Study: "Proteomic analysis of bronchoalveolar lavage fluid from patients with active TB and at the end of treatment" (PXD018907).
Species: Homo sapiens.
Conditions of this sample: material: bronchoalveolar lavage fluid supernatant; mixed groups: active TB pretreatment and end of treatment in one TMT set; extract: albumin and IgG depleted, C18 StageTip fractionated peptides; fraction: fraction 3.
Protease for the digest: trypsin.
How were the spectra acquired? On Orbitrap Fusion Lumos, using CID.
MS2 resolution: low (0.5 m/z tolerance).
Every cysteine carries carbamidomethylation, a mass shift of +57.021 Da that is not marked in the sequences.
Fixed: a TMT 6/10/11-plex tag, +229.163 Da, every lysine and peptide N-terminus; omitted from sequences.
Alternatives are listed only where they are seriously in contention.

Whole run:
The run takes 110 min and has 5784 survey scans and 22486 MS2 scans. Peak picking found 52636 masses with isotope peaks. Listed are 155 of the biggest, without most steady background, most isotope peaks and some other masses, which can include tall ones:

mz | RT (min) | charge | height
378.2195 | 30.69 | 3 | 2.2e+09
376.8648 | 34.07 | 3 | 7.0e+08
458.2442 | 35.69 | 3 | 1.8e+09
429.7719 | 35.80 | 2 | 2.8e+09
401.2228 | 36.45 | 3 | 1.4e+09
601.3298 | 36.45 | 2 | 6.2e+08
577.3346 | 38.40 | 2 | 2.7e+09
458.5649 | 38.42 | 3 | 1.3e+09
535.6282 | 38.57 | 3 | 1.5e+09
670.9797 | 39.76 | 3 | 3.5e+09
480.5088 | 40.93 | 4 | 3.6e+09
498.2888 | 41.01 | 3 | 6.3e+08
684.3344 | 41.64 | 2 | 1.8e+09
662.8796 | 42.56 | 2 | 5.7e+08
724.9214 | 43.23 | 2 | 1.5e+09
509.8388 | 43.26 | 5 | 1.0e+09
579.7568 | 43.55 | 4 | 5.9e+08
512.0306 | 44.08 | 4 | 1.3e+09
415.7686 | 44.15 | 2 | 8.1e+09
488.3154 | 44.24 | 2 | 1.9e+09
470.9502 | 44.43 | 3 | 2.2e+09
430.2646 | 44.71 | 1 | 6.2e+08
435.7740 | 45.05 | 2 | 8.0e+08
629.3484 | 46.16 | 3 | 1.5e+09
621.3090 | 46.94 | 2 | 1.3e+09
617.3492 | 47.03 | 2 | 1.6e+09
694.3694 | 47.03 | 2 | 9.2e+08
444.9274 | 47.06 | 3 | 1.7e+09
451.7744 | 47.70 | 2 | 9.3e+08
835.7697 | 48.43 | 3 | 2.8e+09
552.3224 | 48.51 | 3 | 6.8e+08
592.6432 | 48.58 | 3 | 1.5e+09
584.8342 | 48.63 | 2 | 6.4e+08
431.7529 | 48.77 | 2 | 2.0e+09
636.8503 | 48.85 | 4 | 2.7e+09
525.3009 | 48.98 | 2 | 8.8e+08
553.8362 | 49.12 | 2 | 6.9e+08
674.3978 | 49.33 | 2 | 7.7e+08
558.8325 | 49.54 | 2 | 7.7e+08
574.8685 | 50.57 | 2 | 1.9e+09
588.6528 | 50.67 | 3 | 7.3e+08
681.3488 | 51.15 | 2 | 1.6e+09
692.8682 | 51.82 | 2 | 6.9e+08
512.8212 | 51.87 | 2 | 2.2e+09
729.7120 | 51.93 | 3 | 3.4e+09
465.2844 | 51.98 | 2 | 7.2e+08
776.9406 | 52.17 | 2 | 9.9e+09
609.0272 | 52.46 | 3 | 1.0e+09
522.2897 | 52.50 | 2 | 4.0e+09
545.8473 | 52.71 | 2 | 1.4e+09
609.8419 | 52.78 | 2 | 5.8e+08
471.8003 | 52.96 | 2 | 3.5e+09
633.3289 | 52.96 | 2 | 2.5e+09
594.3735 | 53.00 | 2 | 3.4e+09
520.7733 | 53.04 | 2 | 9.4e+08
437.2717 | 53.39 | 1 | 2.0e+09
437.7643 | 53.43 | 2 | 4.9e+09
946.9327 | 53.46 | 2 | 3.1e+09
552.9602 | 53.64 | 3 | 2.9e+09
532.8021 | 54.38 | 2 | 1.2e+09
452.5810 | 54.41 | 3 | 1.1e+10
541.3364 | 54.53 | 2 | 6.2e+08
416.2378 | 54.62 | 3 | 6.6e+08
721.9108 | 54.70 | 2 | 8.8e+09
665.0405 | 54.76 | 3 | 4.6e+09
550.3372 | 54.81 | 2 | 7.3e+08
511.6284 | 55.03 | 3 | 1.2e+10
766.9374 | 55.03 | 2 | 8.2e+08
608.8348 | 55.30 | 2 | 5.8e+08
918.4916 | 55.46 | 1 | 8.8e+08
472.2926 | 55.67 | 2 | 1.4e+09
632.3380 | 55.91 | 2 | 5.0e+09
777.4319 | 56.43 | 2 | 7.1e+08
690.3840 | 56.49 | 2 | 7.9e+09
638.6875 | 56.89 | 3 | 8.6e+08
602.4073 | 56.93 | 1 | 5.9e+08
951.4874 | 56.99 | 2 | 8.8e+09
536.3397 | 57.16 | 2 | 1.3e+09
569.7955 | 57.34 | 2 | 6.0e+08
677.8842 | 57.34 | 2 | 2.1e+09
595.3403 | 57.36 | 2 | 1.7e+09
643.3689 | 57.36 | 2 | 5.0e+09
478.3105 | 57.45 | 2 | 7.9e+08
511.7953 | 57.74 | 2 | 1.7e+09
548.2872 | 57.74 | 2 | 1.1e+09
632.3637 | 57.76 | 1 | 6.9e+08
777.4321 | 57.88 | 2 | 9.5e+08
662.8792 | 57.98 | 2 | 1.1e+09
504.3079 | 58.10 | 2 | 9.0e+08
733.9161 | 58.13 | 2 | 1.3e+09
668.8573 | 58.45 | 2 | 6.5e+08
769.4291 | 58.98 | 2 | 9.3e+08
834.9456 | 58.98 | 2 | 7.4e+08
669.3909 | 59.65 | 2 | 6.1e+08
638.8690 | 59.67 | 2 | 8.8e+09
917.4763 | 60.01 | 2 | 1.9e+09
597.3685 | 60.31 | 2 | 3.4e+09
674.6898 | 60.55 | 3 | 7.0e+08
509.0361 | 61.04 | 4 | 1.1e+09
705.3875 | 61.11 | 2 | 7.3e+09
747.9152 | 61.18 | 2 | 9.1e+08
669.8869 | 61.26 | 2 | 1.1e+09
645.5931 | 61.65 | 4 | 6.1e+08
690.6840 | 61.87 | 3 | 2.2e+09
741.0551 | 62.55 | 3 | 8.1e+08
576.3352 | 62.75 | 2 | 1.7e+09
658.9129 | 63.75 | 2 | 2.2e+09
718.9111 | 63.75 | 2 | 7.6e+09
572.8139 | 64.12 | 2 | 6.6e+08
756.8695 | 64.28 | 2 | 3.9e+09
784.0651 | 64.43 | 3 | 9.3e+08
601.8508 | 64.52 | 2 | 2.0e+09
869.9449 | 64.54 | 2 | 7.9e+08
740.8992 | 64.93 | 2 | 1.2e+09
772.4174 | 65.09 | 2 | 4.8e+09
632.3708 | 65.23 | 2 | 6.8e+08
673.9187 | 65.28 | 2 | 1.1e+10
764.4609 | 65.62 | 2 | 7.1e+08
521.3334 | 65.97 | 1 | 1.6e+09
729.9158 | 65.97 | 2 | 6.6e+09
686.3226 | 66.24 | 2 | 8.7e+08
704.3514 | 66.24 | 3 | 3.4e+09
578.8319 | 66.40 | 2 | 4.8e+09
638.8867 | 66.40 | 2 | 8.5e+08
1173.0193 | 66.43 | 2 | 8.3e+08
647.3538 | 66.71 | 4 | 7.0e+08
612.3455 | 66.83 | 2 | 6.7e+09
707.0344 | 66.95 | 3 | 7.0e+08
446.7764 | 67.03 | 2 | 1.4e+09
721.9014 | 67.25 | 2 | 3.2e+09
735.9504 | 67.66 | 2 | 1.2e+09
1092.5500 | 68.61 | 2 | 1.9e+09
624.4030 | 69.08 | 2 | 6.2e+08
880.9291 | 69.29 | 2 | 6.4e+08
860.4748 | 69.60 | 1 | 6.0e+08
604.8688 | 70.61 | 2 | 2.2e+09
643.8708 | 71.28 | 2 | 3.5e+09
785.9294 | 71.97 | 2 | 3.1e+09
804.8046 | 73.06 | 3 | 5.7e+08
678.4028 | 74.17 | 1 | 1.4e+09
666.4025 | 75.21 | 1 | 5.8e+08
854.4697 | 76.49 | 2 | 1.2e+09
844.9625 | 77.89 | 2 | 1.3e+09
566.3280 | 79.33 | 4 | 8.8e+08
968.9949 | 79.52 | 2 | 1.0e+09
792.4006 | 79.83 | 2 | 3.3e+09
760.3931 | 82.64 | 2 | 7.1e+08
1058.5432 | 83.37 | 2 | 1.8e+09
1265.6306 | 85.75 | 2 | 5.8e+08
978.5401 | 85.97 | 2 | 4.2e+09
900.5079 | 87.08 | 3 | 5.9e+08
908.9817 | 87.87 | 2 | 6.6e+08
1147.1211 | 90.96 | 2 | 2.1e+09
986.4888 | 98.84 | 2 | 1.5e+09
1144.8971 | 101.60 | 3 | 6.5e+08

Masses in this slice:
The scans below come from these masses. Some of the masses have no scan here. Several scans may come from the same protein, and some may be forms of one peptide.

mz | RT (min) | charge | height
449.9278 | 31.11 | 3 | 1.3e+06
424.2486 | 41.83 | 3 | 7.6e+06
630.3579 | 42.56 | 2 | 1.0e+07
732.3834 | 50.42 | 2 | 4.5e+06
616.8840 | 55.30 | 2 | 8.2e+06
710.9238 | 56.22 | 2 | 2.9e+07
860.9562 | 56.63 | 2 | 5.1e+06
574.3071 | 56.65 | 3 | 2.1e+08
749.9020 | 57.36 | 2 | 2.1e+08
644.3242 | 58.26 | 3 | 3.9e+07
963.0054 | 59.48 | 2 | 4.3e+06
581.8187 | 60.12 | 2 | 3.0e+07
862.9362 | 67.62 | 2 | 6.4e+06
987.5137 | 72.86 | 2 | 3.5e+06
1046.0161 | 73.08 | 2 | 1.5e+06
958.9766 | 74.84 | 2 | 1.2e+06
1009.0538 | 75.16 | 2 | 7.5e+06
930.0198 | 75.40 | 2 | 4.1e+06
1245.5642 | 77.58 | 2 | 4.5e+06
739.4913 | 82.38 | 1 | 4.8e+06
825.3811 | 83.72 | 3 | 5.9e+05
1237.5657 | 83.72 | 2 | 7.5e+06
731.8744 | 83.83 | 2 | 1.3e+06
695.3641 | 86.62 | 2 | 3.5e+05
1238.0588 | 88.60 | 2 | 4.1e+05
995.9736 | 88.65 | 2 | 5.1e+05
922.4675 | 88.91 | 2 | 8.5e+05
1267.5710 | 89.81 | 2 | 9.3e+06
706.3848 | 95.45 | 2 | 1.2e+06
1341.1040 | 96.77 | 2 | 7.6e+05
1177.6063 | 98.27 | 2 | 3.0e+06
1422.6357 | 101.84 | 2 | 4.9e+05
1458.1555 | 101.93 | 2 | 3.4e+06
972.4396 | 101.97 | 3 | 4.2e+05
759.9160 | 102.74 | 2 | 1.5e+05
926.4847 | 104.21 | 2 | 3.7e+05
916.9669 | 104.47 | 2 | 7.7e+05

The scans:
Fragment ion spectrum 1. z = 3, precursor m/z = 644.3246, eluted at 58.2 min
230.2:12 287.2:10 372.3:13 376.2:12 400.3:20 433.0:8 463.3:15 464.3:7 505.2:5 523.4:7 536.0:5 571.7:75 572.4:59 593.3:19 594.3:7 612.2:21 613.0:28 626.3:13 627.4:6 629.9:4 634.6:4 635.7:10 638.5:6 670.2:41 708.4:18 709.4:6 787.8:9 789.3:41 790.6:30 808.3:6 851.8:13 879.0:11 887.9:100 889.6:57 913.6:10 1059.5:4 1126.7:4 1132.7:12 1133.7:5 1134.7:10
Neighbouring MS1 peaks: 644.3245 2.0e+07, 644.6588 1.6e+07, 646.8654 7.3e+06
Likeliest peptide: SFEDRYDYYSK
ID confidence: very strong
Protein: Protein LEG1 homolog (LEG1, Q6P5S2)
Assigned peaks:
- 376.2: y1
- 433.0: b5++
- 463.3: y2
- 464.3: b2
- 505.2: b6-H2O++
- 571.7: b7++
- 593.3: b3
- 594.3: b3 isotope
- 612.2: y7++
- 626.3: y3
- 627.4: y3 isotope
- 638.5: parent-H2O+++
- 670.2: y8++
- 708.4: b4
- 709.4: b4 isotope
- 789.3: y4
- 808.3: y10++

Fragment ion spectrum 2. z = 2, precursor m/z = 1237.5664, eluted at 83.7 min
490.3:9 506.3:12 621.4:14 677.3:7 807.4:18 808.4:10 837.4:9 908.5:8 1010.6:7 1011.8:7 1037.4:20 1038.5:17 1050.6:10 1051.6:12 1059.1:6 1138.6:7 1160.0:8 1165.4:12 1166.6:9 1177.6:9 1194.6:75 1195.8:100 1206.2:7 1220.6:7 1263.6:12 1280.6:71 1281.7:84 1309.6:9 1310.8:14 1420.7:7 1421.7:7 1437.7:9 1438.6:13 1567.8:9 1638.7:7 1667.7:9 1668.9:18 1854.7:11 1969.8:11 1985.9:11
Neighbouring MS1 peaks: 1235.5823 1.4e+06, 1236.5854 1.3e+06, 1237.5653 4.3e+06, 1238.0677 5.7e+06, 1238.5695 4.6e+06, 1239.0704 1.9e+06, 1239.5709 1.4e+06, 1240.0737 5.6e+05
Likeliest peptide: FEGNCAEQDGSGWWMNK
ID confidence: very strong
Protein: Fibrinogen gamma chain (FGG, P02679)
Assigned peaks:
- 490.3: y2
- 506.3: b2
- 621.4: y3
- 677.3: b4
- 807.4: y4
- 808.4: y4 isotope
- 837.4: b5
- 908.5: b6
- 1037.4: b7
- 1050.6: y6
- 1165.4: b8
- 1166.6: b8 isotope
- 1177.6: y8-NH3
- 1194.6: y8
- 1263.6: b9-NH3
- 1280.6: b9
- 1309.6: y9
- 1420.7: y10-NH3
- 1421.7: y10-NH3 isotope
- 1437.7: y10
- 1667.7: b13

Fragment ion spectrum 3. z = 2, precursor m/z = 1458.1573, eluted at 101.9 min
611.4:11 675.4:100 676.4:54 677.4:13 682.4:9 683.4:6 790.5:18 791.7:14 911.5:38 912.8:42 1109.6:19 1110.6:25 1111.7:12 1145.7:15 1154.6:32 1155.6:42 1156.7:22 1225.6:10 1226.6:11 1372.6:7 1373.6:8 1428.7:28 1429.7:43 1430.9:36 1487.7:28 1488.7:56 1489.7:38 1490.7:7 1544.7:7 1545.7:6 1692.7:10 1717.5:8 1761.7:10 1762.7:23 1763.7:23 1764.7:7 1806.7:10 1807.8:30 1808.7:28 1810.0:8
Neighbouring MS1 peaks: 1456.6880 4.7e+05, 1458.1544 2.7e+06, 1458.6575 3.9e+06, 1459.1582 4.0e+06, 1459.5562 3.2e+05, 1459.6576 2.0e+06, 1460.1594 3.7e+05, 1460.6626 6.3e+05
Likeliest peptide: AYFAGGDAGDAFDGFDFGDDPSDK
ID confidence: very strong
Protein: Fibrinogen gamma chain (FGG, P02679)
Assigned peaks:
- 611.4: b3
- 675.4: y4
- 676.4: y4 isotope
- 682.4: b4
- 790.5: y5
- 911.5: b7
- 1109.6: y8
- 1154.6: b10
- 1225.6: b11
- 1226.6: y22++
- 1372.6: b12
- 1428.7: y11
- 1487.7: b13
- 1544.7: b14
- 1545.7: b14 isotope
- 1761.7: y14
- 1806.7: b16

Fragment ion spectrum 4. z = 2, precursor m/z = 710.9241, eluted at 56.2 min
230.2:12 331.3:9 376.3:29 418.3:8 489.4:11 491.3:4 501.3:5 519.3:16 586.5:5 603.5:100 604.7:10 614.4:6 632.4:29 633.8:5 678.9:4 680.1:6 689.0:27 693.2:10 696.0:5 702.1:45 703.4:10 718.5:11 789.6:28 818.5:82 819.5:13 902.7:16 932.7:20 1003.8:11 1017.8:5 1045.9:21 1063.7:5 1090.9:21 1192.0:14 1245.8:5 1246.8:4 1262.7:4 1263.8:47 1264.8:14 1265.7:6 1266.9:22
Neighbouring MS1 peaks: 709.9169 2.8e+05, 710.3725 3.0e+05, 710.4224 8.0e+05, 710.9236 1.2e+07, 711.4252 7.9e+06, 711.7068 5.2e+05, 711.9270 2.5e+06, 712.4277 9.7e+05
Likeliest peptide: TSTLADNIK
ID confidence: very strong
Protein: Protein LEG1 homolog (LEG1, Q6P5S2)
Assigned peaks:
- 331.3: b1
- 376.3: y1
- 418.3: b2
- 489.4: y2
- 491.3: a3
- 501.3: b3-H2O
- 519.3: b3
- 586.5: y3-NH3
- 603.5: y3
- 604.7: y3 isotope
- 614.4: b4-H2O
- 632.4: b4
- 702.1: parent-H2O++
- 703.4: b5
- 718.5: y4
- 789.6: y5
- 818.5: b6
- 819.5: b6 isotope
- 902.7: y6
- 932.7: b7
- 1003.8: y7
- 1017.8: a8
- 1045.9: b8
- 1090.9: y8

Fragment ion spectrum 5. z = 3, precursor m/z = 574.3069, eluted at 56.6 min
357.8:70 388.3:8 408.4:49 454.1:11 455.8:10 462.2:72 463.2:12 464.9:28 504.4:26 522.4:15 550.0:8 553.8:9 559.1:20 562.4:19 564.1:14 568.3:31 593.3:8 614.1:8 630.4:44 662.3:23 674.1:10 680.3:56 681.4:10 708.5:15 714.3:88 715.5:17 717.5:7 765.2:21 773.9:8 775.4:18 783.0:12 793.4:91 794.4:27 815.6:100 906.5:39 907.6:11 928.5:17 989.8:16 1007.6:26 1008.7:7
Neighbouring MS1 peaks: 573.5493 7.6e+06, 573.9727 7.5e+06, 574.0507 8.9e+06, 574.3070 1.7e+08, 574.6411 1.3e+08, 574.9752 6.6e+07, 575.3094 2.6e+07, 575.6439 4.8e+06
Likeliest peptide: YEASILTHDSSIR
ID confidence: very strong
Protein: Fibrinogen gamma chain (FGG, P02679)
Assigned peaks:
- 357.8: y6++
- 408.4: y7++
- 454.1: b6++
- 455.8: y8-H2O++
- 462.2: y4
- 463.2: y4 isotope
- 464.9: y8++
- 504.4: b7++
- 522.4: b2
- 564.1: b8-H2O++
- 568.3: parent-H2O+++
- 593.3: b3
- 630.4: b9++
- 662.3: b4-H2O
- 674.1: b10++
- 680.3: b4
- 681.4: b4 isotope
- 708.5: b11-H2O++
- 714.3: y6
- 715.5: y6 isotope
- 717.5: b11++
- 773.9: b12++
- 775.4: b5-H2O
- 793.4: b5
- 794.4: b5 isotope
- 815.6: y7
- 906.5: b6
- 907.6: b6 isotope
- 928.5: y8
- 1007.6: b7
- 1008.7: b7 isotope

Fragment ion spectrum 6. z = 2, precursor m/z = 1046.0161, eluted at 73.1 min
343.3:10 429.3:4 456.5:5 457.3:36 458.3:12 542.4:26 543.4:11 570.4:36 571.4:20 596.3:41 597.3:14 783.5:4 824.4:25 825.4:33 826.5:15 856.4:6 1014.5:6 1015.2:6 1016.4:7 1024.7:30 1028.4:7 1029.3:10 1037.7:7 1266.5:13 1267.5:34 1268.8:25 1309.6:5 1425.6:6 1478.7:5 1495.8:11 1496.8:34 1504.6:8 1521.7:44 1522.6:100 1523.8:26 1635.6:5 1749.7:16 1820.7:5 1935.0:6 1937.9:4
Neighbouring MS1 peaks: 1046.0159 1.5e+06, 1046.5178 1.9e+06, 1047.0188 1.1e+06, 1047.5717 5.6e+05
Likeliest peptide: INIPGTPETDIDSSCSR
ID confidence: strong
Protein: Adhesion G protein-coupled receptor F5 (ADGRF5, Q8IZF2)
Assigned peaks:
- 343.3: b1
- 429.3: a2
- 457.3: b2
- 458.3: b2 isotope
- 542.4: a3
- 570.4: b3
- 596.3: y5
- 597.3: y5 isotope
- 824.4: y7
- 825.4: b6
- 826.5: b6 isotope
- 1266.5: y11
- 1267.5: b10
- 1478.7: b12-NH3
- 1495.8: b12
- 1504.6: y14-NH3
- 1521.7: y14

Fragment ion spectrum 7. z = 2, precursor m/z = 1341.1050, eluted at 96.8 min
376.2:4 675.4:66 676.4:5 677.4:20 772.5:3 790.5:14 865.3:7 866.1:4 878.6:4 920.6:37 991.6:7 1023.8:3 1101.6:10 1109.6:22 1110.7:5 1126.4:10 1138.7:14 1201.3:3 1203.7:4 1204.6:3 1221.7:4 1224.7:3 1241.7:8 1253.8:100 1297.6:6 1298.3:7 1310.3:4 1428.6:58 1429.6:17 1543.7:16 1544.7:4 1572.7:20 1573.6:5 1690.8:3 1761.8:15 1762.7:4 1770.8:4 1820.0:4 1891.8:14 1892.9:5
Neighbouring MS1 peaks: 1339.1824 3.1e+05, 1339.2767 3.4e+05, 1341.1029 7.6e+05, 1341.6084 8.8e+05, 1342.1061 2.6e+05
Relative to scan 3, the neutral mass is about 234.10 Da lighter. The peaks in common include scan 3's y4, y5, y8, y11 and y14. Shifted by that mass: scan 3's b7 to 677.4 (b5 here), b10 to 920.6 (b8 here), b11 to 991.6 (b9 here), b12 to 1138.7 (b10 here), b13 to 1253.8 (b11 here).
Likeliest peptide: FAGGDAGDAFDGFDFGDDPSDK
ID confidence: very strong
Protein: Fibrinogen gamma chain (FGG, P02679)
Assigned peaks:
- 376.2: y1
- 675.4: y4
- 676.4: y4 isotope
- 677.4: b5
- 790.5: y5
- 920.6: b8
- 991.6: b9
- 1109.6: y8
- 1138.7: b10
- 1224.7: y9
- 1253.8: b11
- 1428.6: y11
- 1429.6: y11 isotope
- 1543.7: y12
- 1572.7: b14
- 1573.6: b14 isotope
- 1690.8: y13
- 1761.8: y14
- 1762.7: y14 isotope
- 1891.8: b17
- 1892.9: b17 isotope

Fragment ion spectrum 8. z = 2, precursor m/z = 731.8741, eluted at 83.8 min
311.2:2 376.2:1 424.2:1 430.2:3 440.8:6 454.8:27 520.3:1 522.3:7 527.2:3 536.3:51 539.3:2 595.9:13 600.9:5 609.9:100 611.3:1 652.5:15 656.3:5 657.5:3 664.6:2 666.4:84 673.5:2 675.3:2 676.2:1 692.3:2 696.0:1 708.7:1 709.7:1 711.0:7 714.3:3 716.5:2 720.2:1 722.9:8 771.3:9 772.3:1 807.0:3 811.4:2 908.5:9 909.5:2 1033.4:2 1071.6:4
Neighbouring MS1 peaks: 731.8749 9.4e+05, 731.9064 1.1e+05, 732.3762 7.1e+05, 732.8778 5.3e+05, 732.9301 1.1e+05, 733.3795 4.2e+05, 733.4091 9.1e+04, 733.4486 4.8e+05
Likeliest peptide: AEPEDHYFLL
ID confidence: very strong
Protein: Actin-related protein 3 (ACTR3, P61158)
Assigned peaks:
- 430.2: b2
- 454.8: b6++
- 527.2: b3
- 536.3: b7++
- 609.9: b8++
- 656.3: b4
- 666.4: b9++
- 692.3: y5
- 722.9: parent-H2O++
- 771.3: b5
- 772.3: b5 isotope
- 908.5: b6
- 909.5: b6 isotope
- 1071.6: b7

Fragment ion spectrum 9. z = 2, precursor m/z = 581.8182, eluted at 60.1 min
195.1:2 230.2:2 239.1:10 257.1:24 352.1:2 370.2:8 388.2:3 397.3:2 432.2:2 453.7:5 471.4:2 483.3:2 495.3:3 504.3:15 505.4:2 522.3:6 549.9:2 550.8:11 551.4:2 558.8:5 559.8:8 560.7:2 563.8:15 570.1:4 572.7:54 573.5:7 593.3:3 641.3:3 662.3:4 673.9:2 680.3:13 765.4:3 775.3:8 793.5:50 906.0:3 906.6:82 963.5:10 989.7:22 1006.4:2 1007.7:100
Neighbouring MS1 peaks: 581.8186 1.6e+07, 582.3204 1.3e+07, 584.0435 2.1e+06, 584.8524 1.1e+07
Against scan 5, the neutral mass is about 558.28 Da lighter. Recurring here: scan 5's b2, b3, b4, b5, b6 and b7. Shifted by that mass: scan 5's y7 to 257.1 (y2 here), y8 to 370.2 (y3 here).
Likeliest peptide: YEASILTH
ID confidence: very strong
Protein: Fibrinogen gamma chain (FGG, P02679)
Assigned peaks:
- 239.1: y2-H2O
- 257.1: y2
- 370.2: y3
- 483.3: y4
- 504.3: b2-H2O
- 505.4: b2-H2O isotope
- 522.3: b2
- 572.7: parent-H2O++
- 593.3: b3
- 641.3: y6
- 662.3: b4-H2O
- 680.3: b4
- 765.4: a5
- 775.3: b5-H2O
- 793.5: b5
- 906.6: b6
- 1007.7: b7

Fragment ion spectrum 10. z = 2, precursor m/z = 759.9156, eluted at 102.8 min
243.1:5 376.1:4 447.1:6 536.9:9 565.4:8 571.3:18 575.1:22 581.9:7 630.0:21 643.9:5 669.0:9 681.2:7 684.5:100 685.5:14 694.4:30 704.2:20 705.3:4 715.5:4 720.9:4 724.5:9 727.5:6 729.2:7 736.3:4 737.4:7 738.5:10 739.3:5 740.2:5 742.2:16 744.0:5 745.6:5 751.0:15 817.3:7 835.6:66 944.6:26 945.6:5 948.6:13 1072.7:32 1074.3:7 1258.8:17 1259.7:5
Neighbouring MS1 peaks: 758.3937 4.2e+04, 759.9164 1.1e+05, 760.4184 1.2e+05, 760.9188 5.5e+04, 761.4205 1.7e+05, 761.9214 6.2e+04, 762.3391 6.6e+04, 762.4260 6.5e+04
Likeliest peptide: VLELPYQGEEL
ID confidence: very strong
Protein: Leukocyte elastase inhibitor (SERPINB1, P30740)
Assigned peaks:
- 243.1: y2-H2O
- 447.1: y4
- 571.3: b3
- 575.1: y5
- 684.5: b4
- 685.5: b4 isotope
- 738.5: y6
- 739.3: y6 isotope
- 751.0: parent-H2O++
- 817.3: y7-H2O
- 835.6: y7
- 944.6: b6
- 945.6: b6 isotope
- 948.6: y8
- 1072.7: b7
- 1258.8: b9
- 1259.7: b9 isotope

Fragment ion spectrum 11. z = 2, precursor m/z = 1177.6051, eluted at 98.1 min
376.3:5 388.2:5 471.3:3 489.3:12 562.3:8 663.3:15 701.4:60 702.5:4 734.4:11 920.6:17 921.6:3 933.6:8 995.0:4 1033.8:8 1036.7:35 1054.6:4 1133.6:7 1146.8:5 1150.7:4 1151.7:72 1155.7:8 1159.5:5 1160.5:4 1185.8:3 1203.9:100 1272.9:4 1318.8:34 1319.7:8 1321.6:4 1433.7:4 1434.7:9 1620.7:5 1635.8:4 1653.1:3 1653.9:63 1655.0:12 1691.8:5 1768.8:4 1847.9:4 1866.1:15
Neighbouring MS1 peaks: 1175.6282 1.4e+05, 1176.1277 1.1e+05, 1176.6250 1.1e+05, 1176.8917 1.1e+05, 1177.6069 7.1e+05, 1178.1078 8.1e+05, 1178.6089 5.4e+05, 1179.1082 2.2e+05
Likeliest peptide: ASTPN[+0.9840]GYDN[+0.9840]GIIWATWK
ID confidence: very strong
Protein: Fibrinogen gamma chain (FGG, P02679)
Assigned peaks:
- 376.3: y1
- 388.2: b2
- 471.3: b3-H2O
- 489.3: b3
- 562.3: y2
- 663.3: y3
- 701.4: b5
- 702.5: b5 isotope
- 734.4: y4
- 920.6: y5
- 933.6: y14++
- 1033.8: y6
- 1036.7: b8
- 1133.6: b9-H2O
- 1146.8: y7
- 1151.7: b9
- 1185.8: y8-H2O
- 1203.9: y8
- 1318.8: y9
- 1319.7: y9 isotope
- 1321.6: b11
- 1433.7: y10
- 1434.7: b12
- 1620.7: b13
- 1635.8: y12-H2O
- 1653.9: y12
- 1655.0: y12 isotope
- 1691.8: b14
- 1768.8: y13
- 1847.9: y14-H2O
- 1866.1: y14

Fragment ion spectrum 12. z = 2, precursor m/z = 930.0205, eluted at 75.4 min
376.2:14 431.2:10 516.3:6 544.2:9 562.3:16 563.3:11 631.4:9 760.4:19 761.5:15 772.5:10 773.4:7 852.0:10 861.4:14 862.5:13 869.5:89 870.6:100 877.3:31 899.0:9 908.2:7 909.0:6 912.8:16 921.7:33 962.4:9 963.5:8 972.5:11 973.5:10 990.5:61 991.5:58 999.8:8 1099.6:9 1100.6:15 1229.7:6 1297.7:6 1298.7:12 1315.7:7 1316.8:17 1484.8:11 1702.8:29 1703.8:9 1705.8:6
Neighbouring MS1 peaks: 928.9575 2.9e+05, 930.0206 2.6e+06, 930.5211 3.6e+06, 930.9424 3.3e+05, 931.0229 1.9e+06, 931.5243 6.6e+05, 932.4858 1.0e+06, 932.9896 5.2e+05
Likeliest peptide: SNLSETEPPLWK
ID confidence: very strong
Protein: Protein LEG1 homolog (LEG1, Q6P5S2)
Assigned peaks:
- 376.2: y1
- 431.2: b2
- 516.3: a3
- 544.2: b3
- 562.3: y2
- 631.4: b4
- 760.4: b5
- 772.5: y4
- 861.4: b6
- 869.5: y5
- 962.4: a7
- 972.5: b7-H2O
- 990.5: b7
- 1099.6: y7
- 1298.7: y9-NH3
- 1315.7: y9

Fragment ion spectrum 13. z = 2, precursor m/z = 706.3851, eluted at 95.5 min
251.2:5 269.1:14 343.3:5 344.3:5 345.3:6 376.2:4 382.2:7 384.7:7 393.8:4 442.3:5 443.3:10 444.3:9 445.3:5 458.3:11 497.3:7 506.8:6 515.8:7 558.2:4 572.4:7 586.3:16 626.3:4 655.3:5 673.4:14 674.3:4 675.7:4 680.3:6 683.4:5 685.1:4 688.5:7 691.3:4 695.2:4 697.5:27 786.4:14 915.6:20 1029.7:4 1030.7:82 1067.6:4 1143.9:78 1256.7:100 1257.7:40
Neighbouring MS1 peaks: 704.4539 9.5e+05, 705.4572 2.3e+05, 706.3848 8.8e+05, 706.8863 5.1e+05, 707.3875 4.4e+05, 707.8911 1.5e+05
Likeliest peptide: DLQSLEDILH
ID confidence: very strong
Protein: Fibrinogen gamma chain (FGG, P02679)
Assigned peaks:
- 251.2: y2-H2O
- 269.1: y2
- 345.3: b1
- 382.2: y3
- 458.3: b2
- 497.3: y4
- 558.2: a3
- 586.3: b3
- 626.3: y5
- 655.3: b4-H2O
- 673.4: b4
- 674.3: b4 isotope
- 697.5: parent-H2O++
- 786.4: b5
- 915.6: b6
- 1030.7: b7
- 1067.6: y9
- 1256.7: b9
- 1257.7: b9 isotope

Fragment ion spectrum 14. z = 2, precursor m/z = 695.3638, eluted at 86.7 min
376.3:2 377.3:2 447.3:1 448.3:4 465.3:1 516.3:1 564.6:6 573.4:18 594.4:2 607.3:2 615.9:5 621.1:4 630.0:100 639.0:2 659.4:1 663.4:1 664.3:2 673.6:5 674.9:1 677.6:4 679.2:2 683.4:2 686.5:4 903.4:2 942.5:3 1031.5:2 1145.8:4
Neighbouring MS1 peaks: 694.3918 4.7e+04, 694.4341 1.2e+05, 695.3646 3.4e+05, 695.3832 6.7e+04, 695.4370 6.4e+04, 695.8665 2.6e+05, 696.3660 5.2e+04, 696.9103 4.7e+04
Likeliest peptide: FAPDNEQNIL
ID confidence: strong
Protein: Protein LEG1 homolog (LEG1, Q6P5S2)
Assigned peaks:
- 448.3: b2
- 573.4: b8++
- 686.5: parent-H2O++
- 903.4: b6
- 942.5: y8
- 1031.5: b7

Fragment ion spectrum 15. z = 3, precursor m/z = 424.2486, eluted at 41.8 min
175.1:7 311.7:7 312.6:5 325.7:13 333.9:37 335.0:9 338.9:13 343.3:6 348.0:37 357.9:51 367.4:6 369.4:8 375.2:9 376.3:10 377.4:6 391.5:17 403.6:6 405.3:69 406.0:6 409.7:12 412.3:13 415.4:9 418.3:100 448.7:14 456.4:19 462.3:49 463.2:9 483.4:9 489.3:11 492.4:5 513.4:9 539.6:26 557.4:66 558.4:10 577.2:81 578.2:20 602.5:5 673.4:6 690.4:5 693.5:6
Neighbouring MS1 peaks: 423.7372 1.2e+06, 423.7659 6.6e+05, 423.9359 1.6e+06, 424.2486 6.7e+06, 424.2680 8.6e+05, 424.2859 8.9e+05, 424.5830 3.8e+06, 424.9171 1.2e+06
Relative to scan 5, the neutral mass is about 450.17 Da lighter. The peaks in common include that scan's y4 and y6++. Shifted by that mass, divided by the ion's charge: scan 5's b5 to 343.3 (b1 here), b6 to 456.4 (b2 here), b7 to 557.4 (b3 here), b9++ to 405.3 (b5++ here), b10++ to 448.7 (b6++ here).
Likeliest peptide: ILTHDSSIR
ID confidence: very strong
Protein: Fibrinogen gamma chain (FGG, P02679)
Assigned peaks:
- 175.1: y1
- 338.9: b4-H2O++
- 343.3: b1
- 348.0: b4++
- 357.9: y6++
- 375.2: y3
- 405.3: b5++
- 418.3: parent-H2O+++
- 448.7: b6++
- 456.4: b2
- 462.3: y4
- 463.2: y4 isotope
- 483.4: b7-H2O++
- 492.4: b7++
- 557.4: b3
- 558.4: b3 isotope
- 577.2: y5
- 578.2: y5 isotope

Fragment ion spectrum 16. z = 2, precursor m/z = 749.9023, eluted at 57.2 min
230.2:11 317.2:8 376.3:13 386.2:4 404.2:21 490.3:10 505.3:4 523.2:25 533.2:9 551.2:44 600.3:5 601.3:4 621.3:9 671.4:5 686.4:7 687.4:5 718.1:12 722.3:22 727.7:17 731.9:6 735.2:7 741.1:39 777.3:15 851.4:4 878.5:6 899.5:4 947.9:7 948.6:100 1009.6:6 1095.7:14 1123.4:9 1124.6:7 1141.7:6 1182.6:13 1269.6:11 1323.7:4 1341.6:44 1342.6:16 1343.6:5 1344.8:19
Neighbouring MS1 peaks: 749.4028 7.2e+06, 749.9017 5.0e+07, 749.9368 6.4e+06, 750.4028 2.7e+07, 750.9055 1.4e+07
Likeliest peptide: SSFPETMNK
ID confidence: very strong
Protein: Protein LEG1 homolog (LEG1, Q6P5S2)
Assigned peaks:
- 317.2: b1
- 376.3: y1 or a2
- 386.2: b2-H2O
- 404.2: b2
- 490.3: y2
- 523.2: a3
- 533.2: b3-H2O
- 551.2: b3
- 621.3: y3
- 722.3: y4
- 741.1: parent-H2O++
- 777.3: b5
- 851.4: y5
- 878.5: b6
- 948.6: y6
- 1009.6: b7
- 1095.7: y7
- 1123.4: b8
- 1124.6: b8 isotope
- 1182.6: y8

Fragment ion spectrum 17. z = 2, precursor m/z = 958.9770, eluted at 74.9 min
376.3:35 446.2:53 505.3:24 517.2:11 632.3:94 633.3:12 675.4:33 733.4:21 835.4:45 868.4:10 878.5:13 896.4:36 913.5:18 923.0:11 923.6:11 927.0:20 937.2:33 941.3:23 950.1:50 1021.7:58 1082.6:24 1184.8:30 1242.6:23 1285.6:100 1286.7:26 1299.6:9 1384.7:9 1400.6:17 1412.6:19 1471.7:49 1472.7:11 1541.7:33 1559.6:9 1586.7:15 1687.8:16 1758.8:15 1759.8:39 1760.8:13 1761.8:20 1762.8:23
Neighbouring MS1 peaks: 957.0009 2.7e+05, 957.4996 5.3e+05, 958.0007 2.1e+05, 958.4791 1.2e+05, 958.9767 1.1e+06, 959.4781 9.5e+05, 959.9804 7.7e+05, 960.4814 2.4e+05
Likeliest peptide: TDADTYWCGIEK
ID confidence: very strong
Protein: CMRF35-like molecule 1 (CD300LF, Q8TDQ1)
Assigned peaks:
- 376.3: y1
- 446.2: b2
- 505.3: y2
- 517.2: b3
- 632.3: b4
- 633.3: b4 isotope
- 675.4: y4
- 733.4: b5
- 835.4: y5
- 878.5: b6-H2O
- 896.4: b6
- 950.1: parent-H2O++
- 1021.7: y6
- 1082.6: b7
- 1184.8: y7
- 1242.6: b8
- 1285.6: y8
- 1286.7: y8 isotope
- 1299.6: b9
- 1384.7: a10
- 1400.6: y9
- 1412.6: b10
- 1471.7: y10
- 1472.7: y10 isotope
- 1541.7: b11
- 1586.7: y11

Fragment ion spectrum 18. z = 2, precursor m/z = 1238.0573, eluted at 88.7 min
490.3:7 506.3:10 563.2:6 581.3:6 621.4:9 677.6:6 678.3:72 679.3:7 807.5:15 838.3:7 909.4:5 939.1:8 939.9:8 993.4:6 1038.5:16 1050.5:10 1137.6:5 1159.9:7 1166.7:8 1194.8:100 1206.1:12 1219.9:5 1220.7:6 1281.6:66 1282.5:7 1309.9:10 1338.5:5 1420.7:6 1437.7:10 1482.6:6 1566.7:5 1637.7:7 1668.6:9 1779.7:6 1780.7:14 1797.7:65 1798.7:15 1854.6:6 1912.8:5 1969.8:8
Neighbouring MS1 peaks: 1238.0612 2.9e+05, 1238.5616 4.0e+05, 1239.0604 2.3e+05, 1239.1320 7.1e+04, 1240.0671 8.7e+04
Compared with scan 2, the neutral mass is about 0.98 Da heavier. The peaks in common include that scan's b2, y2, y3, y4, y6, y8 and y10.
Likeliest peptide: FEGN[+0.9840]CAEQDGSGWWMNK
ID confidence: very strong
Protein: Fibrinogen gamma chain (FGG, P02679)
Assigned peaks:
- 490.3: y2
- 506.3: b2
- 563.2: b3
- 621.4: y3
- 678.3: b4
- 679.3: b4 isotope
- 807.5: y4
- 838.3: b5
- 909.4: b6
- 993.4: y5
- 1038.5: b7
- 1050.5: y6
- 1137.6: y7
- 1194.8: y8
- 1281.6: b9
- 1282.5: b9 isotope
- 1338.5: b10
- 1420.7: y10-NH3
- 1437.7: y10
- 1482.6: b12
- 1566.7: y11
- 1637.7: y12
- 1668.6: b13
- 1779.7: y13-H2O
- 1780.7: y13-NH3
- 1797.7: y13
- 1798.7: y13 isotope
- 1854.6: b14
- 1912.8: y14
- 1969.8: y15

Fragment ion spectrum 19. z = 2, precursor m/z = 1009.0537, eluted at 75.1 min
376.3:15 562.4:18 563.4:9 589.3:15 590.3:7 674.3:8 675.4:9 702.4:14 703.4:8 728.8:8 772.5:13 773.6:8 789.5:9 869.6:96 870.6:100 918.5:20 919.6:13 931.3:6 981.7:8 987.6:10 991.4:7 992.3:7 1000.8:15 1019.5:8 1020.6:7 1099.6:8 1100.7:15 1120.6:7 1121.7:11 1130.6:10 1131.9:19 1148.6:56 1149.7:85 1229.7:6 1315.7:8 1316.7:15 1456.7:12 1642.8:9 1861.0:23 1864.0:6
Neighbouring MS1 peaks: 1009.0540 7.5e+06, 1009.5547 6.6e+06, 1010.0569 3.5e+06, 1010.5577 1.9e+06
Against scan 12, the neutral mass is about 158.07 Da heavier. The peaks in common include that scan's y1, y2, y4, y5, y7 and y9. Moved by the same mass: scan 12's b2 to 589.3 (b4 here), b3 to 702.4 (b5 here), b4 to 789.5 (b6 here), b5 to 918.5 (b7 here), b6 to 1019.5 (b8 here).
Likeliest peptide: GTSNLSETEPPLWK
ID confidence: very strong
Protein: Protein LEG1 homolog (LEG1, Q6P5S2)
Assigned peaks:
- 376.3: y1
- 562.4: y2
- 563.4: y2 isotope
- 589.3: b4
- 590.3: b4 isotope
- 674.3: a5
- 675.4: y3
- 702.4: b5
- 703.4: b5 isotope
- 772.5: y4
- 789.5: b6
- 869.6: y5
- 918.5: b7
- 919.6: b7 isotope
- 981.7: y6-NH3
- 991.4: a8
- 1019.5: b8
- 1099.6: y7
- 1120.6: a9
- 1130.6: b9-H2O
- 1148.6: b9
- 1315.7: y9

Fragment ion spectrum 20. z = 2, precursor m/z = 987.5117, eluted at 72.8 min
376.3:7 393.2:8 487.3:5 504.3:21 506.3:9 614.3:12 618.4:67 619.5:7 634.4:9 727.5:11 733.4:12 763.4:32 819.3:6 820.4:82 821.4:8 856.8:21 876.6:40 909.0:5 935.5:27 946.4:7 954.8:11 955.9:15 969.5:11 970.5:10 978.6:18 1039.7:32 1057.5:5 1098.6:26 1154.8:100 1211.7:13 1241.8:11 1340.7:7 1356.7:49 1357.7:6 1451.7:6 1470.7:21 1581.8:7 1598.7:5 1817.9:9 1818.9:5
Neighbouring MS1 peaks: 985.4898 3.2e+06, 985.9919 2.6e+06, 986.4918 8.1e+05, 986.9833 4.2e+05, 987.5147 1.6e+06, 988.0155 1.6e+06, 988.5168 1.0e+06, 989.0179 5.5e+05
Likeliest peptide: YLQEIYN[+0.9840]SN[+0.9840]NQK
ID confidence: strong
Alternative assignments: YLQEIYN[+0.9840]SNN[+0.9840]QK (very weak)
Protein: Fibrinogen gamma chain (FGG, P02679)
Assigned peaks for the first candidate:
- 376.3: y1
- 393.2: b1
- 487.3: y2-NH3
- 504.3: y2
- 506.3: b2
- 618.4: y3
- 619.5: y3 isotope
- 634.4: b3
- 733.4: y4
- 763.4: b4
- 820.4: y5
- 821.4: y5 isotope
- 876.6: b5
- 935.5: y6
- 978.6: parent-H2O++
- 1039.7: b6
- 1098.6: y7
- 1154.8: b7
- 1211.7: y8
- 1241.8: b8
- 1340.7: y9
- 1356.7: b9
- 1357.7: b9 isotope
- 1451.7: y10-NH3
- 1470.7: b10
- 1598.7: b11

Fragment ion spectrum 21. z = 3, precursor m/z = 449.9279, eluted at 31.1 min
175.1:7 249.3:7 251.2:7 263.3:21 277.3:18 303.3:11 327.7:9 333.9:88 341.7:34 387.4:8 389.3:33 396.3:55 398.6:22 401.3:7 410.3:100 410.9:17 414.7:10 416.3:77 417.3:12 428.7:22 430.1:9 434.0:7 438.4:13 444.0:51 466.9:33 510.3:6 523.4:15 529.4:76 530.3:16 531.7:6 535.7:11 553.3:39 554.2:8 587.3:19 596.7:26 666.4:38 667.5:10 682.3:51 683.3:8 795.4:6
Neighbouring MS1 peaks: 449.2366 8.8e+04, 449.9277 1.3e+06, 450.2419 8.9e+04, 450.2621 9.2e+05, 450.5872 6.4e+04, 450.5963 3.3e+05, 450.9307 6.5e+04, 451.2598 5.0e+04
Likeliest peptide: VSHEHLLQR
ID confidence: very strong
Protein: Macrophage receptor MARCO (MARCO, Q9UEW3)
Assigned peaks:
- 175.1: y1
- 277.3: b3++
- 303.3: y2
- 333.9: y5++
- 341.7: b4++
- 398.6: y6++
- 401.3: b5-H2O++
- 410.3: b5++
- 416.3: y3 or b2
- 444.0: parent-H2O+++
- 466.9: y7++ or b6++
- 510.3: y8++
- 523.4: b7++
- 529.4: y4
- 530.3: y4 isotope
- 553.3: b3
- 554.2: b3 isotope
- 587.3: b8++
- 666.4: y5
- 667.5: y5 isotope
- 682.3: b4
- 683.3: b4 isotope
- 795.4: y6

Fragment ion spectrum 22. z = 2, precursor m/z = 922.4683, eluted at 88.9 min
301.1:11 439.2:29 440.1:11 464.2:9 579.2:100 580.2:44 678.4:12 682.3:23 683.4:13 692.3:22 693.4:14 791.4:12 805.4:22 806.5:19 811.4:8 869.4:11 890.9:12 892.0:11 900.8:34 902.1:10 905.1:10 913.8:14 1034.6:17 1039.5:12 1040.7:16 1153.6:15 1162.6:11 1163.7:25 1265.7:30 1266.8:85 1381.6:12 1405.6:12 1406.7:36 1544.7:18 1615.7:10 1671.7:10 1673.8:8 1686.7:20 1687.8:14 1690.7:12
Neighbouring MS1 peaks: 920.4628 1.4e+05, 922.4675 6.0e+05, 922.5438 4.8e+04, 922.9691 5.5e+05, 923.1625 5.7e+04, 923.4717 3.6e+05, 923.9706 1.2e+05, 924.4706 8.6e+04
Likeliest peptide: AYDLLDIEQDTYR
ID confidence: very strong
Protein: Syntaxin-binding protein 2 (STXBP2, Q15833)
Assigned peaks:
- 301.1: b1
- 439.2: y3
- 440.1: y3 isotope
- 464.2: b2
- 579.2: b3
- 580.2: b3 isotope
- 682.3: y5
- 683.4: y5 isotope
- 692.3: b4
- 805.4: b5
- 811.4: y6
- 1039.5: y8
- 1162.6: b8
- 1265.7: y10
- 1405.6: b10

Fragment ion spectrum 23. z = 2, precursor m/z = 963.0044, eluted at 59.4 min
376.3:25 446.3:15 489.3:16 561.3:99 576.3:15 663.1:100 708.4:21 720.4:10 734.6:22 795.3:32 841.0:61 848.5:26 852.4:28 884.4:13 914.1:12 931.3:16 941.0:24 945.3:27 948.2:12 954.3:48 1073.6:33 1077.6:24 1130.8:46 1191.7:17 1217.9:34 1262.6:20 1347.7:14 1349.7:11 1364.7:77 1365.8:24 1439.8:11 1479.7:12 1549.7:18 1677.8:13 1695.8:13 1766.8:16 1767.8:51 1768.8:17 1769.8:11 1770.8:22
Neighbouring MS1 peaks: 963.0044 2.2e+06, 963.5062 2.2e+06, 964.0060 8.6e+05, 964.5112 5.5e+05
Likeliest peptide: SEDFSGPQNASSLK
ID confidence: very strong
Protein: Isoform 5 of Calpastatin (CAST, P20810-5) (or a close relative)
Assigned peaks:
- 376.3: y1
- 446.3: b2
- 489.3: y2 or y7++
- 561.3: b3
- 576.3: y3
- 708.4: b4
- 734.6: y5
- 795.3: b5
- 848.5: y6
- 852.4: b6
- 954.3: parent-H2O++
- 1073.6: y8
- 1077.6: b8
- 1130.8: y9
- 1191.7: b9
- 1217.9: y10
- 1262.6: b10
- 1347.7: y11-NH3
- 1349.7: b11
- 1364.7: y11
- 1365.8: y11 isotope
- 1479.7: y12
- 1549.7: b13

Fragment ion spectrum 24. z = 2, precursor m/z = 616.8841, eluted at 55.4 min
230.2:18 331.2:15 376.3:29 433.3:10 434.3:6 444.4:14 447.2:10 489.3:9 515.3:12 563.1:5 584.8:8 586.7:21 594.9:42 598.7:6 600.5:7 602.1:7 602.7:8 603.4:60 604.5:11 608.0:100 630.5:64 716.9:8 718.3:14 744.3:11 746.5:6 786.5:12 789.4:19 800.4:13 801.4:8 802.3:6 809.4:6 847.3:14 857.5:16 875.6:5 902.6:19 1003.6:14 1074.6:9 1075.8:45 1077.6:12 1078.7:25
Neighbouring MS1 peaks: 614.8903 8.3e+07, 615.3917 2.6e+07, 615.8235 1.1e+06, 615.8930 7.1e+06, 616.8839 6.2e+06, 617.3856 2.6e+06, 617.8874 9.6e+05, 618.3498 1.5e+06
Against scan 4, the neutral mass is about 188.08 Da lighter. Shared peaks include scan 4's b1, y1, y2, y3, y4, y5 and y6. Shifted by that mass: scan 4's b4 to 444.4 (b2 here), b5 to 515.3 (b3 here), b6 to 630.5 (b4 here), b7 to 744.3 (b5 here), b8 to 857.5 (b6 here).
Likeliest peptide: TLADNIK
ID confidence: very strong
Protein: Protein LEG1 homolog (LEG1, Q6P5S2)
Assigned peaks:
- 331.2: b1
- 376.3: y1
- 444.4: b2
- 489.3: y2
- 515.3: b3
- 603.4: y3
- 604.5: y3 isotope
- 608.0: parent-H2O++
- 630.5: b4
- 718.3: y4
- 744.3: b5
- 789.4: y5
- 857.5: b6
- 902.6: y6

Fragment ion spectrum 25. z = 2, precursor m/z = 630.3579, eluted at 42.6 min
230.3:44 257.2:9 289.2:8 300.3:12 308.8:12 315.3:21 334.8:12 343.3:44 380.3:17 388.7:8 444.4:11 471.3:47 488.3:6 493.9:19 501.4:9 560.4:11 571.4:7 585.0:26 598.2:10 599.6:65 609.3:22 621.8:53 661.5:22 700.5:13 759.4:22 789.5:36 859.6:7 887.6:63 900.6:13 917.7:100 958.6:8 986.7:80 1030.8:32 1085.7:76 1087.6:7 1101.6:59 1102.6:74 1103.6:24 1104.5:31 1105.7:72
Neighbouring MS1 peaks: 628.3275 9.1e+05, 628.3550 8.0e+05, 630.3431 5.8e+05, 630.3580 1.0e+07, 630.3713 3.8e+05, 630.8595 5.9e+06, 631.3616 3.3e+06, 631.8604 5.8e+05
Likeliest peptide: LQQCQVVR
ID confidence: very strong
Protein: Ribonuclease inhibitor (RNH1, P13489)
Assigned peaks:
- 315.3: a1
- 343.3: b1
- 471.3: b2
- 501.4: y4
- 571.4: a3
- 599.6: b3
- 621.8: parent-H2O++
- 661.5: y5
- 789.5: y6
- 859.6: a5
- 887.6: b5
- 900.6: y7-NH3
- 917.7: y7
- 958.6: a6
- 986.7: b6
- 1085.7: b7

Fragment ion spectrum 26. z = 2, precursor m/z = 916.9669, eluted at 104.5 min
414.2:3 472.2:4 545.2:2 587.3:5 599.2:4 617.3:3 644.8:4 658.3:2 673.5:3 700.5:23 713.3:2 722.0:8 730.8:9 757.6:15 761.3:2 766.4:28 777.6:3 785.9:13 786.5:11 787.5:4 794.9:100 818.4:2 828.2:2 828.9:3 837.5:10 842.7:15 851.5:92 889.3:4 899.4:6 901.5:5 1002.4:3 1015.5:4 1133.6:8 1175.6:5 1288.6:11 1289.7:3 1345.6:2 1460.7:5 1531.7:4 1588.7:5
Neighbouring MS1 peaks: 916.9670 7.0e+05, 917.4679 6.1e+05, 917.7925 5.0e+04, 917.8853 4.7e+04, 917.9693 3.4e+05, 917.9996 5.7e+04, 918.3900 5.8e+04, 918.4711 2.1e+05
Likeliest peptide: ELDLSNNCLGDAGIL
ID confidence: very strong
Protein: Ribonuclease inhibitor (RNH1, P13489)
Assigned peaks:
- 472.2: b2
- 545.2: y6
- 587.3: b3
- 658.3: y7
- 700.5: b4
- 787.5: b5
- 818.4: y8
- 901.5: b6
- 1015.5: b7
- 1133.6: y11
- 1175.6: b8
- 1288.6: b9
- 1289.7: b9 isotope
- 1345.6: b10
- 1460.7: b11
- 1531.7: b12
- 1588.7: b13

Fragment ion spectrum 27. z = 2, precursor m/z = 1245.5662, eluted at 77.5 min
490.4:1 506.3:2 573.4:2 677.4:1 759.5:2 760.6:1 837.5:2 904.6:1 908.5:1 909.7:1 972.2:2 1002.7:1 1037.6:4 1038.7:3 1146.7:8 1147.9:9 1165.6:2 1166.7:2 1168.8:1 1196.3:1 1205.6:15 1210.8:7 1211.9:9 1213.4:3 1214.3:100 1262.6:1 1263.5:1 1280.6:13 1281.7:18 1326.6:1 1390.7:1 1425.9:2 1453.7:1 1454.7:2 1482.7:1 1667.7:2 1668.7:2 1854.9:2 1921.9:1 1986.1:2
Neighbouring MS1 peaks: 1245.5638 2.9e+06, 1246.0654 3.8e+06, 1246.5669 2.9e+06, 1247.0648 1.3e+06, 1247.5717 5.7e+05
Relative to scan 2, the neutral mass is about 16.00 Da heavier. Shared peaks include that scan's b2, b4, b6, b7, b8, b9 and y2. Shifted by that mass: that scan's y8 to 1210.8.
Likeliest peptide: FEGNCAEQDGSGWWM[+15.9949]NK
ID confidence: very strong
Protein: Fibrinogen gamma chain (FGG, P02679)
Assigned peaks:
- 490.4: y2
- 506.3: b2
- 677.4: b4
- 908.5: b6
- 909.7: b6 isotope
- 1037.6: b7
- 1038.7: b7 isotope
- 1165.6: b8
- 1210.8: y8
- 1262.6: b9-H2O
- 1280.6: b9

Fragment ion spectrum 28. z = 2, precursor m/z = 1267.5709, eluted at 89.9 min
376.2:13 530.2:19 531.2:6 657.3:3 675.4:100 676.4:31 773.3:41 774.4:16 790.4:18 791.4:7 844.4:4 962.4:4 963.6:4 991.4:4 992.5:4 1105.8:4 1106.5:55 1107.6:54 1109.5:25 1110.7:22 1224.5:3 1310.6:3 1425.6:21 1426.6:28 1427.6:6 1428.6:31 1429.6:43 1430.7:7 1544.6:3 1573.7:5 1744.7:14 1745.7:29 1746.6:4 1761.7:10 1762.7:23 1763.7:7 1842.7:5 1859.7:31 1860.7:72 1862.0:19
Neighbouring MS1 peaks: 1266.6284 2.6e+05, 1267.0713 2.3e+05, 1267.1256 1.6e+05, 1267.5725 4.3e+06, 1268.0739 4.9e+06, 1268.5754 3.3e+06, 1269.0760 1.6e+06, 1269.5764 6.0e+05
Against scan 7, this peptide measures about 147.07 Da lighter. Shared peaks include that scan's y1, y4, y5, y8, y9, y11 and y14. Moved by the same mass: scan 7's b5 to 530.2 (b4 here), b8 to 773.3 (b7 here), b9 to 844.4 (b8 here), b10 to 991.4 (b9 here), b11 to 1106.5 (b10 here).
Likeliest peptide: AGGDAGDAFDGFDFGDDPSDK
ID confidence: very strong
Protein: Fibrinogen gamma chain (FGG, P02679)
Assigned peaks:
- 376.2: y1
- 530.2: b4
- 531.2: b4 isotope
- 657.3: y4-H2O
- 675.4: y4
- 676.4: y4 isotope
- 773.3: b7
- 774.4: b7 isotope
- 790.4: y5
- 791.4: y5 isotope
- 844.4: b8
- 962.4: y7
- 963.6: a9
- 991.4: b9
- 1106.5: b10
- 1109.5: y8
- 1110.7: y8 isotope
- 1224.5: y9
- 1310.6: b12
- 1425.6: b13
- 1428.6: y11
- 1544.6: a14
- 1744.7: b16
- 1761.7: y14
- 1842.7: b17-NH3
- 1859.7: b17

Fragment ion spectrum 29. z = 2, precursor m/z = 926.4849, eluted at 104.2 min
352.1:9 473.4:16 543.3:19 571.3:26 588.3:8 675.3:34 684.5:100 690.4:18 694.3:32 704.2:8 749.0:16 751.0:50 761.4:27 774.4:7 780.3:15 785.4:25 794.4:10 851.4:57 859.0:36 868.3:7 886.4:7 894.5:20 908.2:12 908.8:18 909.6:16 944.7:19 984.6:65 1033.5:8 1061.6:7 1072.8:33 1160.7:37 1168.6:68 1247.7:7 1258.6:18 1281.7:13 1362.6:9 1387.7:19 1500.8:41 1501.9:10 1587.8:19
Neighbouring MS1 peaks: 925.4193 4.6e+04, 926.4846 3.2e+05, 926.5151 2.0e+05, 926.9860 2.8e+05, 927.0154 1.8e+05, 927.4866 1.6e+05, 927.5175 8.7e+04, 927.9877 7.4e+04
Against scan 10, the neutral mass is about 333.14 Da heavier. Shared peaks include that scan's b3, b4, b6, b7 and b9. Moved by the same mass: scan 10's y4 to 780.3 (y7 here), y5 to 908.2 (y8 here), y7 to 1168.6 (y10 here), y8 to 1281.7 (y11 here).
Likeliest peptide: VLELPYQGEELSM[+15.9949]V
ID confidence: very strong
Protein: Leukocyte elastase inhibitor (SERPINB1, P30740)
Assigned peaks:
- 352.1: y3
- 543.3: a3
- 571.3: b3
- 684.5: b4
- 780.3: y7
- 908.2: y8
- 944.7: b6
- 1072.8: b7
- 1168.6: y10
- 1258.6: b9
- 1281.7: y11
- 1387.7: b10
- 1500.8: b11
- 1501.9: b11 isotope
- 1587.8: b12

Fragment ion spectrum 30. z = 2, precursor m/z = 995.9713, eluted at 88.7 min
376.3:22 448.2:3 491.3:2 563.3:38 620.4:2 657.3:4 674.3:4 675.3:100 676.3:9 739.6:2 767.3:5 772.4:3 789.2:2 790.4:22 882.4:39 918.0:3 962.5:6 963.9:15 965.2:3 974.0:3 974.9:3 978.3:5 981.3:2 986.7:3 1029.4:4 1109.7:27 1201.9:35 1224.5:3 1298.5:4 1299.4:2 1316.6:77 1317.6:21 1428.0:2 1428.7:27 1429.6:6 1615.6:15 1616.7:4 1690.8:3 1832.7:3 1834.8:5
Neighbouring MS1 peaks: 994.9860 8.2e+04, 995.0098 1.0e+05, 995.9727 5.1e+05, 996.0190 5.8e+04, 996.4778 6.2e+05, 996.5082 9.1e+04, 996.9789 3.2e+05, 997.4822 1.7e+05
Compared with scan 28, this peptide measures about 543.20 Da lighter. The peaks in common include scan 28's y1, y4, y5, y7, y8, y9 and y11. Shifted by that mass: scan 28's b9 to 448.2 (b2 here), b10 to 563.3 (b3 here), b12 to 767.3 (b5 here), b13 to 882.4 (b6 here), b17 to 1316.6 (b10 here).
Likeliest peptide: AFDGFDFGDDPSDK
ID confidence: very strong
Protein: Fibrinogen gamma chain (FGG, P02679)
Assigned peaks:
- 376.3: y1
- 448.2: b2
- 491.3: y2
- 563.3: b3
- 620.4: b4
- 657.3: y4-H2O
- 675.3: y4
- 676.3: y4 isotope
- 767.3: b5
- 790.4: y5
- 882.4: b6
- 962.5: y7
- 1029.4: b7
- 1109.7: y8
- 1224.5: y9
- 1298.5: b10-H2O
- 1299.4: b10-H2O isotope
- 1316.6: b10
- 1317.6: b10 isotope
- 1428.7: y11
- 1429.6: y11 isotope
- 1615.6: b13
- 1616.7: b13 isotope
- 1690.8: y13

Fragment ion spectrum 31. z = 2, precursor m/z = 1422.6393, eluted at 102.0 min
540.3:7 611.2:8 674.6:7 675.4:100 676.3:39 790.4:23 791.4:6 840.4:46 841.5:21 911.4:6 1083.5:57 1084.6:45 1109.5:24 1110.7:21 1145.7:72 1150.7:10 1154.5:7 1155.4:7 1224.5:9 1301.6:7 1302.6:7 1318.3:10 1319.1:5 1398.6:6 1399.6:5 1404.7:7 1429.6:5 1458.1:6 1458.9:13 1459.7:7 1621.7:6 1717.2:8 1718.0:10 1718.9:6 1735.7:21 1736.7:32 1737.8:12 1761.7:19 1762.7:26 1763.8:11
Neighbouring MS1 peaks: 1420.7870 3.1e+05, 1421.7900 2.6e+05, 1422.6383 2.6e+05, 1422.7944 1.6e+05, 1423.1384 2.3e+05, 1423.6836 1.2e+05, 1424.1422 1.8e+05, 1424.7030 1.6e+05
Compared with scan 3, the neutral mass is about 71.04 Da lighter. Recurring here: that scan's y4, y5, y8 and y14. Shifted by that mass: scan 3's b3 to 540.3 (b2 here), b4 to 611.2 (b3 here), b7 to 840.4 (b6 here), b10 to 1083.5 (b9 here), b11 to 1154.5 (b10 here).
Likeliest peptide: YFAGGDAGDAFDGFDFGDDPSDK
ID confidence: very strong
Protein: Fibrinogen gamma chain (FGG, P02679)
Assigned peaks:
- 540.3: b2
- 611.2: b3
- 675.4: y4
- 676.3: y4 isotope
- 790.4: y5
- 791.4: y5 isotope
- 840.4: b6
- 841.5: b6 isotope
- 911.4: b7
- 1083.5: b9
- 1084.6: b9 isotope
- 1109.5: y8
- 1154.5: b10
- 1224.5: y9
- 1301.6: b11
- 1398.6: b12-H2O
- 1399.6: b12-H2O isotope
- 1735.7: b15
- 1761.7: y14
- 1762.7: y14 isotope

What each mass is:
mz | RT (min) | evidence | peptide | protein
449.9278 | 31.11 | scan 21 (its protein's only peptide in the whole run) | VSHEHLLQR | MARCO (rests on one peptide)
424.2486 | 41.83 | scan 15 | ILTHDSSIR | FGG
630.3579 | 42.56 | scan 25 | LQQCQVVR | RNH1
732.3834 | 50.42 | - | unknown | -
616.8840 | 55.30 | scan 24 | TLADNIK | LEG1
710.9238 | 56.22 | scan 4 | TSTLADNIK | LEG1
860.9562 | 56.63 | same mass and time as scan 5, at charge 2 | YEASILTHDSSIR | FGG
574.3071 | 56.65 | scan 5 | YEASILTHDSSIR | FGG
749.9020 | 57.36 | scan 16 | SSFPETMNK | LEG1
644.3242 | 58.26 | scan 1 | SFEDRYDYYSK | LEG1
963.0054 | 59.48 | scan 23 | SEDFSGPQNASSLK | CAST (or a close relative)
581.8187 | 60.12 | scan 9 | YEASILTH | FGG
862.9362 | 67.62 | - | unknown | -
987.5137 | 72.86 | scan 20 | YLQEIYN[+0.9840]SN[+0.9840]NQK (site uncertain) | FGG
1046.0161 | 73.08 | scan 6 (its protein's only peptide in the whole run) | INIPGTPETDIDSSCSR | ADGRF5 (rests on one peptide)
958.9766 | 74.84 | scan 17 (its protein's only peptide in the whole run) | TDADTYWCGIEK | CD300LF (rests on one peptide)
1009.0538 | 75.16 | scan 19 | GTSNLSETEPPLWK | LEG1
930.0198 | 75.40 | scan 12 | SNLSETEPPLWK | LEG1
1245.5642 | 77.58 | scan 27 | FEGNCAEQDGSGWWM[+15.9949]NK | FGG
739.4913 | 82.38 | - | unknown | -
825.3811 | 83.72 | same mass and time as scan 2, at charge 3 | FEGNCAEQDGSGWWMNK | FGG
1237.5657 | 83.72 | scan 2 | FEGNCAEQDGSGWWMNK | FGG
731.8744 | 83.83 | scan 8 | AEPEDHYFLL | ACTR3
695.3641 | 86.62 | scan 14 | FAPDNEQNIL | LEG1
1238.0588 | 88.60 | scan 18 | FEGN[+0.9840]CAEQDGSGWWMNK | FGG
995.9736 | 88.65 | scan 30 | AFDGFDFGDDPSDK | FGG
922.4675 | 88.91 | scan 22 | AYDLLDIEQDTYR | STXBP2
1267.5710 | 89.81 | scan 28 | AGGDAGDAFDGFDFGDDPSDK | FGG
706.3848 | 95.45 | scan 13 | DLQSLEDILH | FGG
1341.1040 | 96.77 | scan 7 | FAGGDAGDAFDGFDFGDDPSDK | FGG
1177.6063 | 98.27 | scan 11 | ASTPN[+0.9840]GYDN[+0.9840]GIIWATWK | FGG
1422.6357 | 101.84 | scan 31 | YFAGGDAGDAFDGFDFGDDPSDK | FGG
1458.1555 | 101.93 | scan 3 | AYFAGGDAGDAFDGFDFGDDPSDK | FGG
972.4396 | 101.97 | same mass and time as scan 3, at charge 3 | AYFAGGDAGDAFDGFDFGDDPSDK | FGG
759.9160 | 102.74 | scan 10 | VLELPYQGEEL | SERPINB1
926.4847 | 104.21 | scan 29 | VLELPYQGEELSM[+15.9949]V | SERPINB1
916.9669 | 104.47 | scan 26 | ELDLSNNCLGDAGIL | RNH1

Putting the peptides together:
- Scans 1, 4, 12, 14, 16, 19 and 24: 7 peptides of Protein LEG1 homolog (LEG1, Q6P5S2). These scans cover residues 21-34, 78-87, 177-185 and 212-231 of its 330 residues.
- Scans 2, 3, 5, 7, 9, 11, 13, 15, 18, 20, 27, 28, 30 and 31: 12 peptides of Fibrinogen gamma chain (FGG, P02679). These scans cover residues 65-74, 122-146, 305-328, 348-364 and 383-399 of its 453 residues.
- Scans 10 and 29: 2 peptides of Leukocyte elastase inhibitor (SERPINB1, P30740). These scans cover residues 216-229 of its 379 residues.
- Scans 25 and 26: 2 peptides of Ribonuclease inhibitor (RNH1, P13489). These scans cover residues 27-34 and 402-416 of its 461 residues.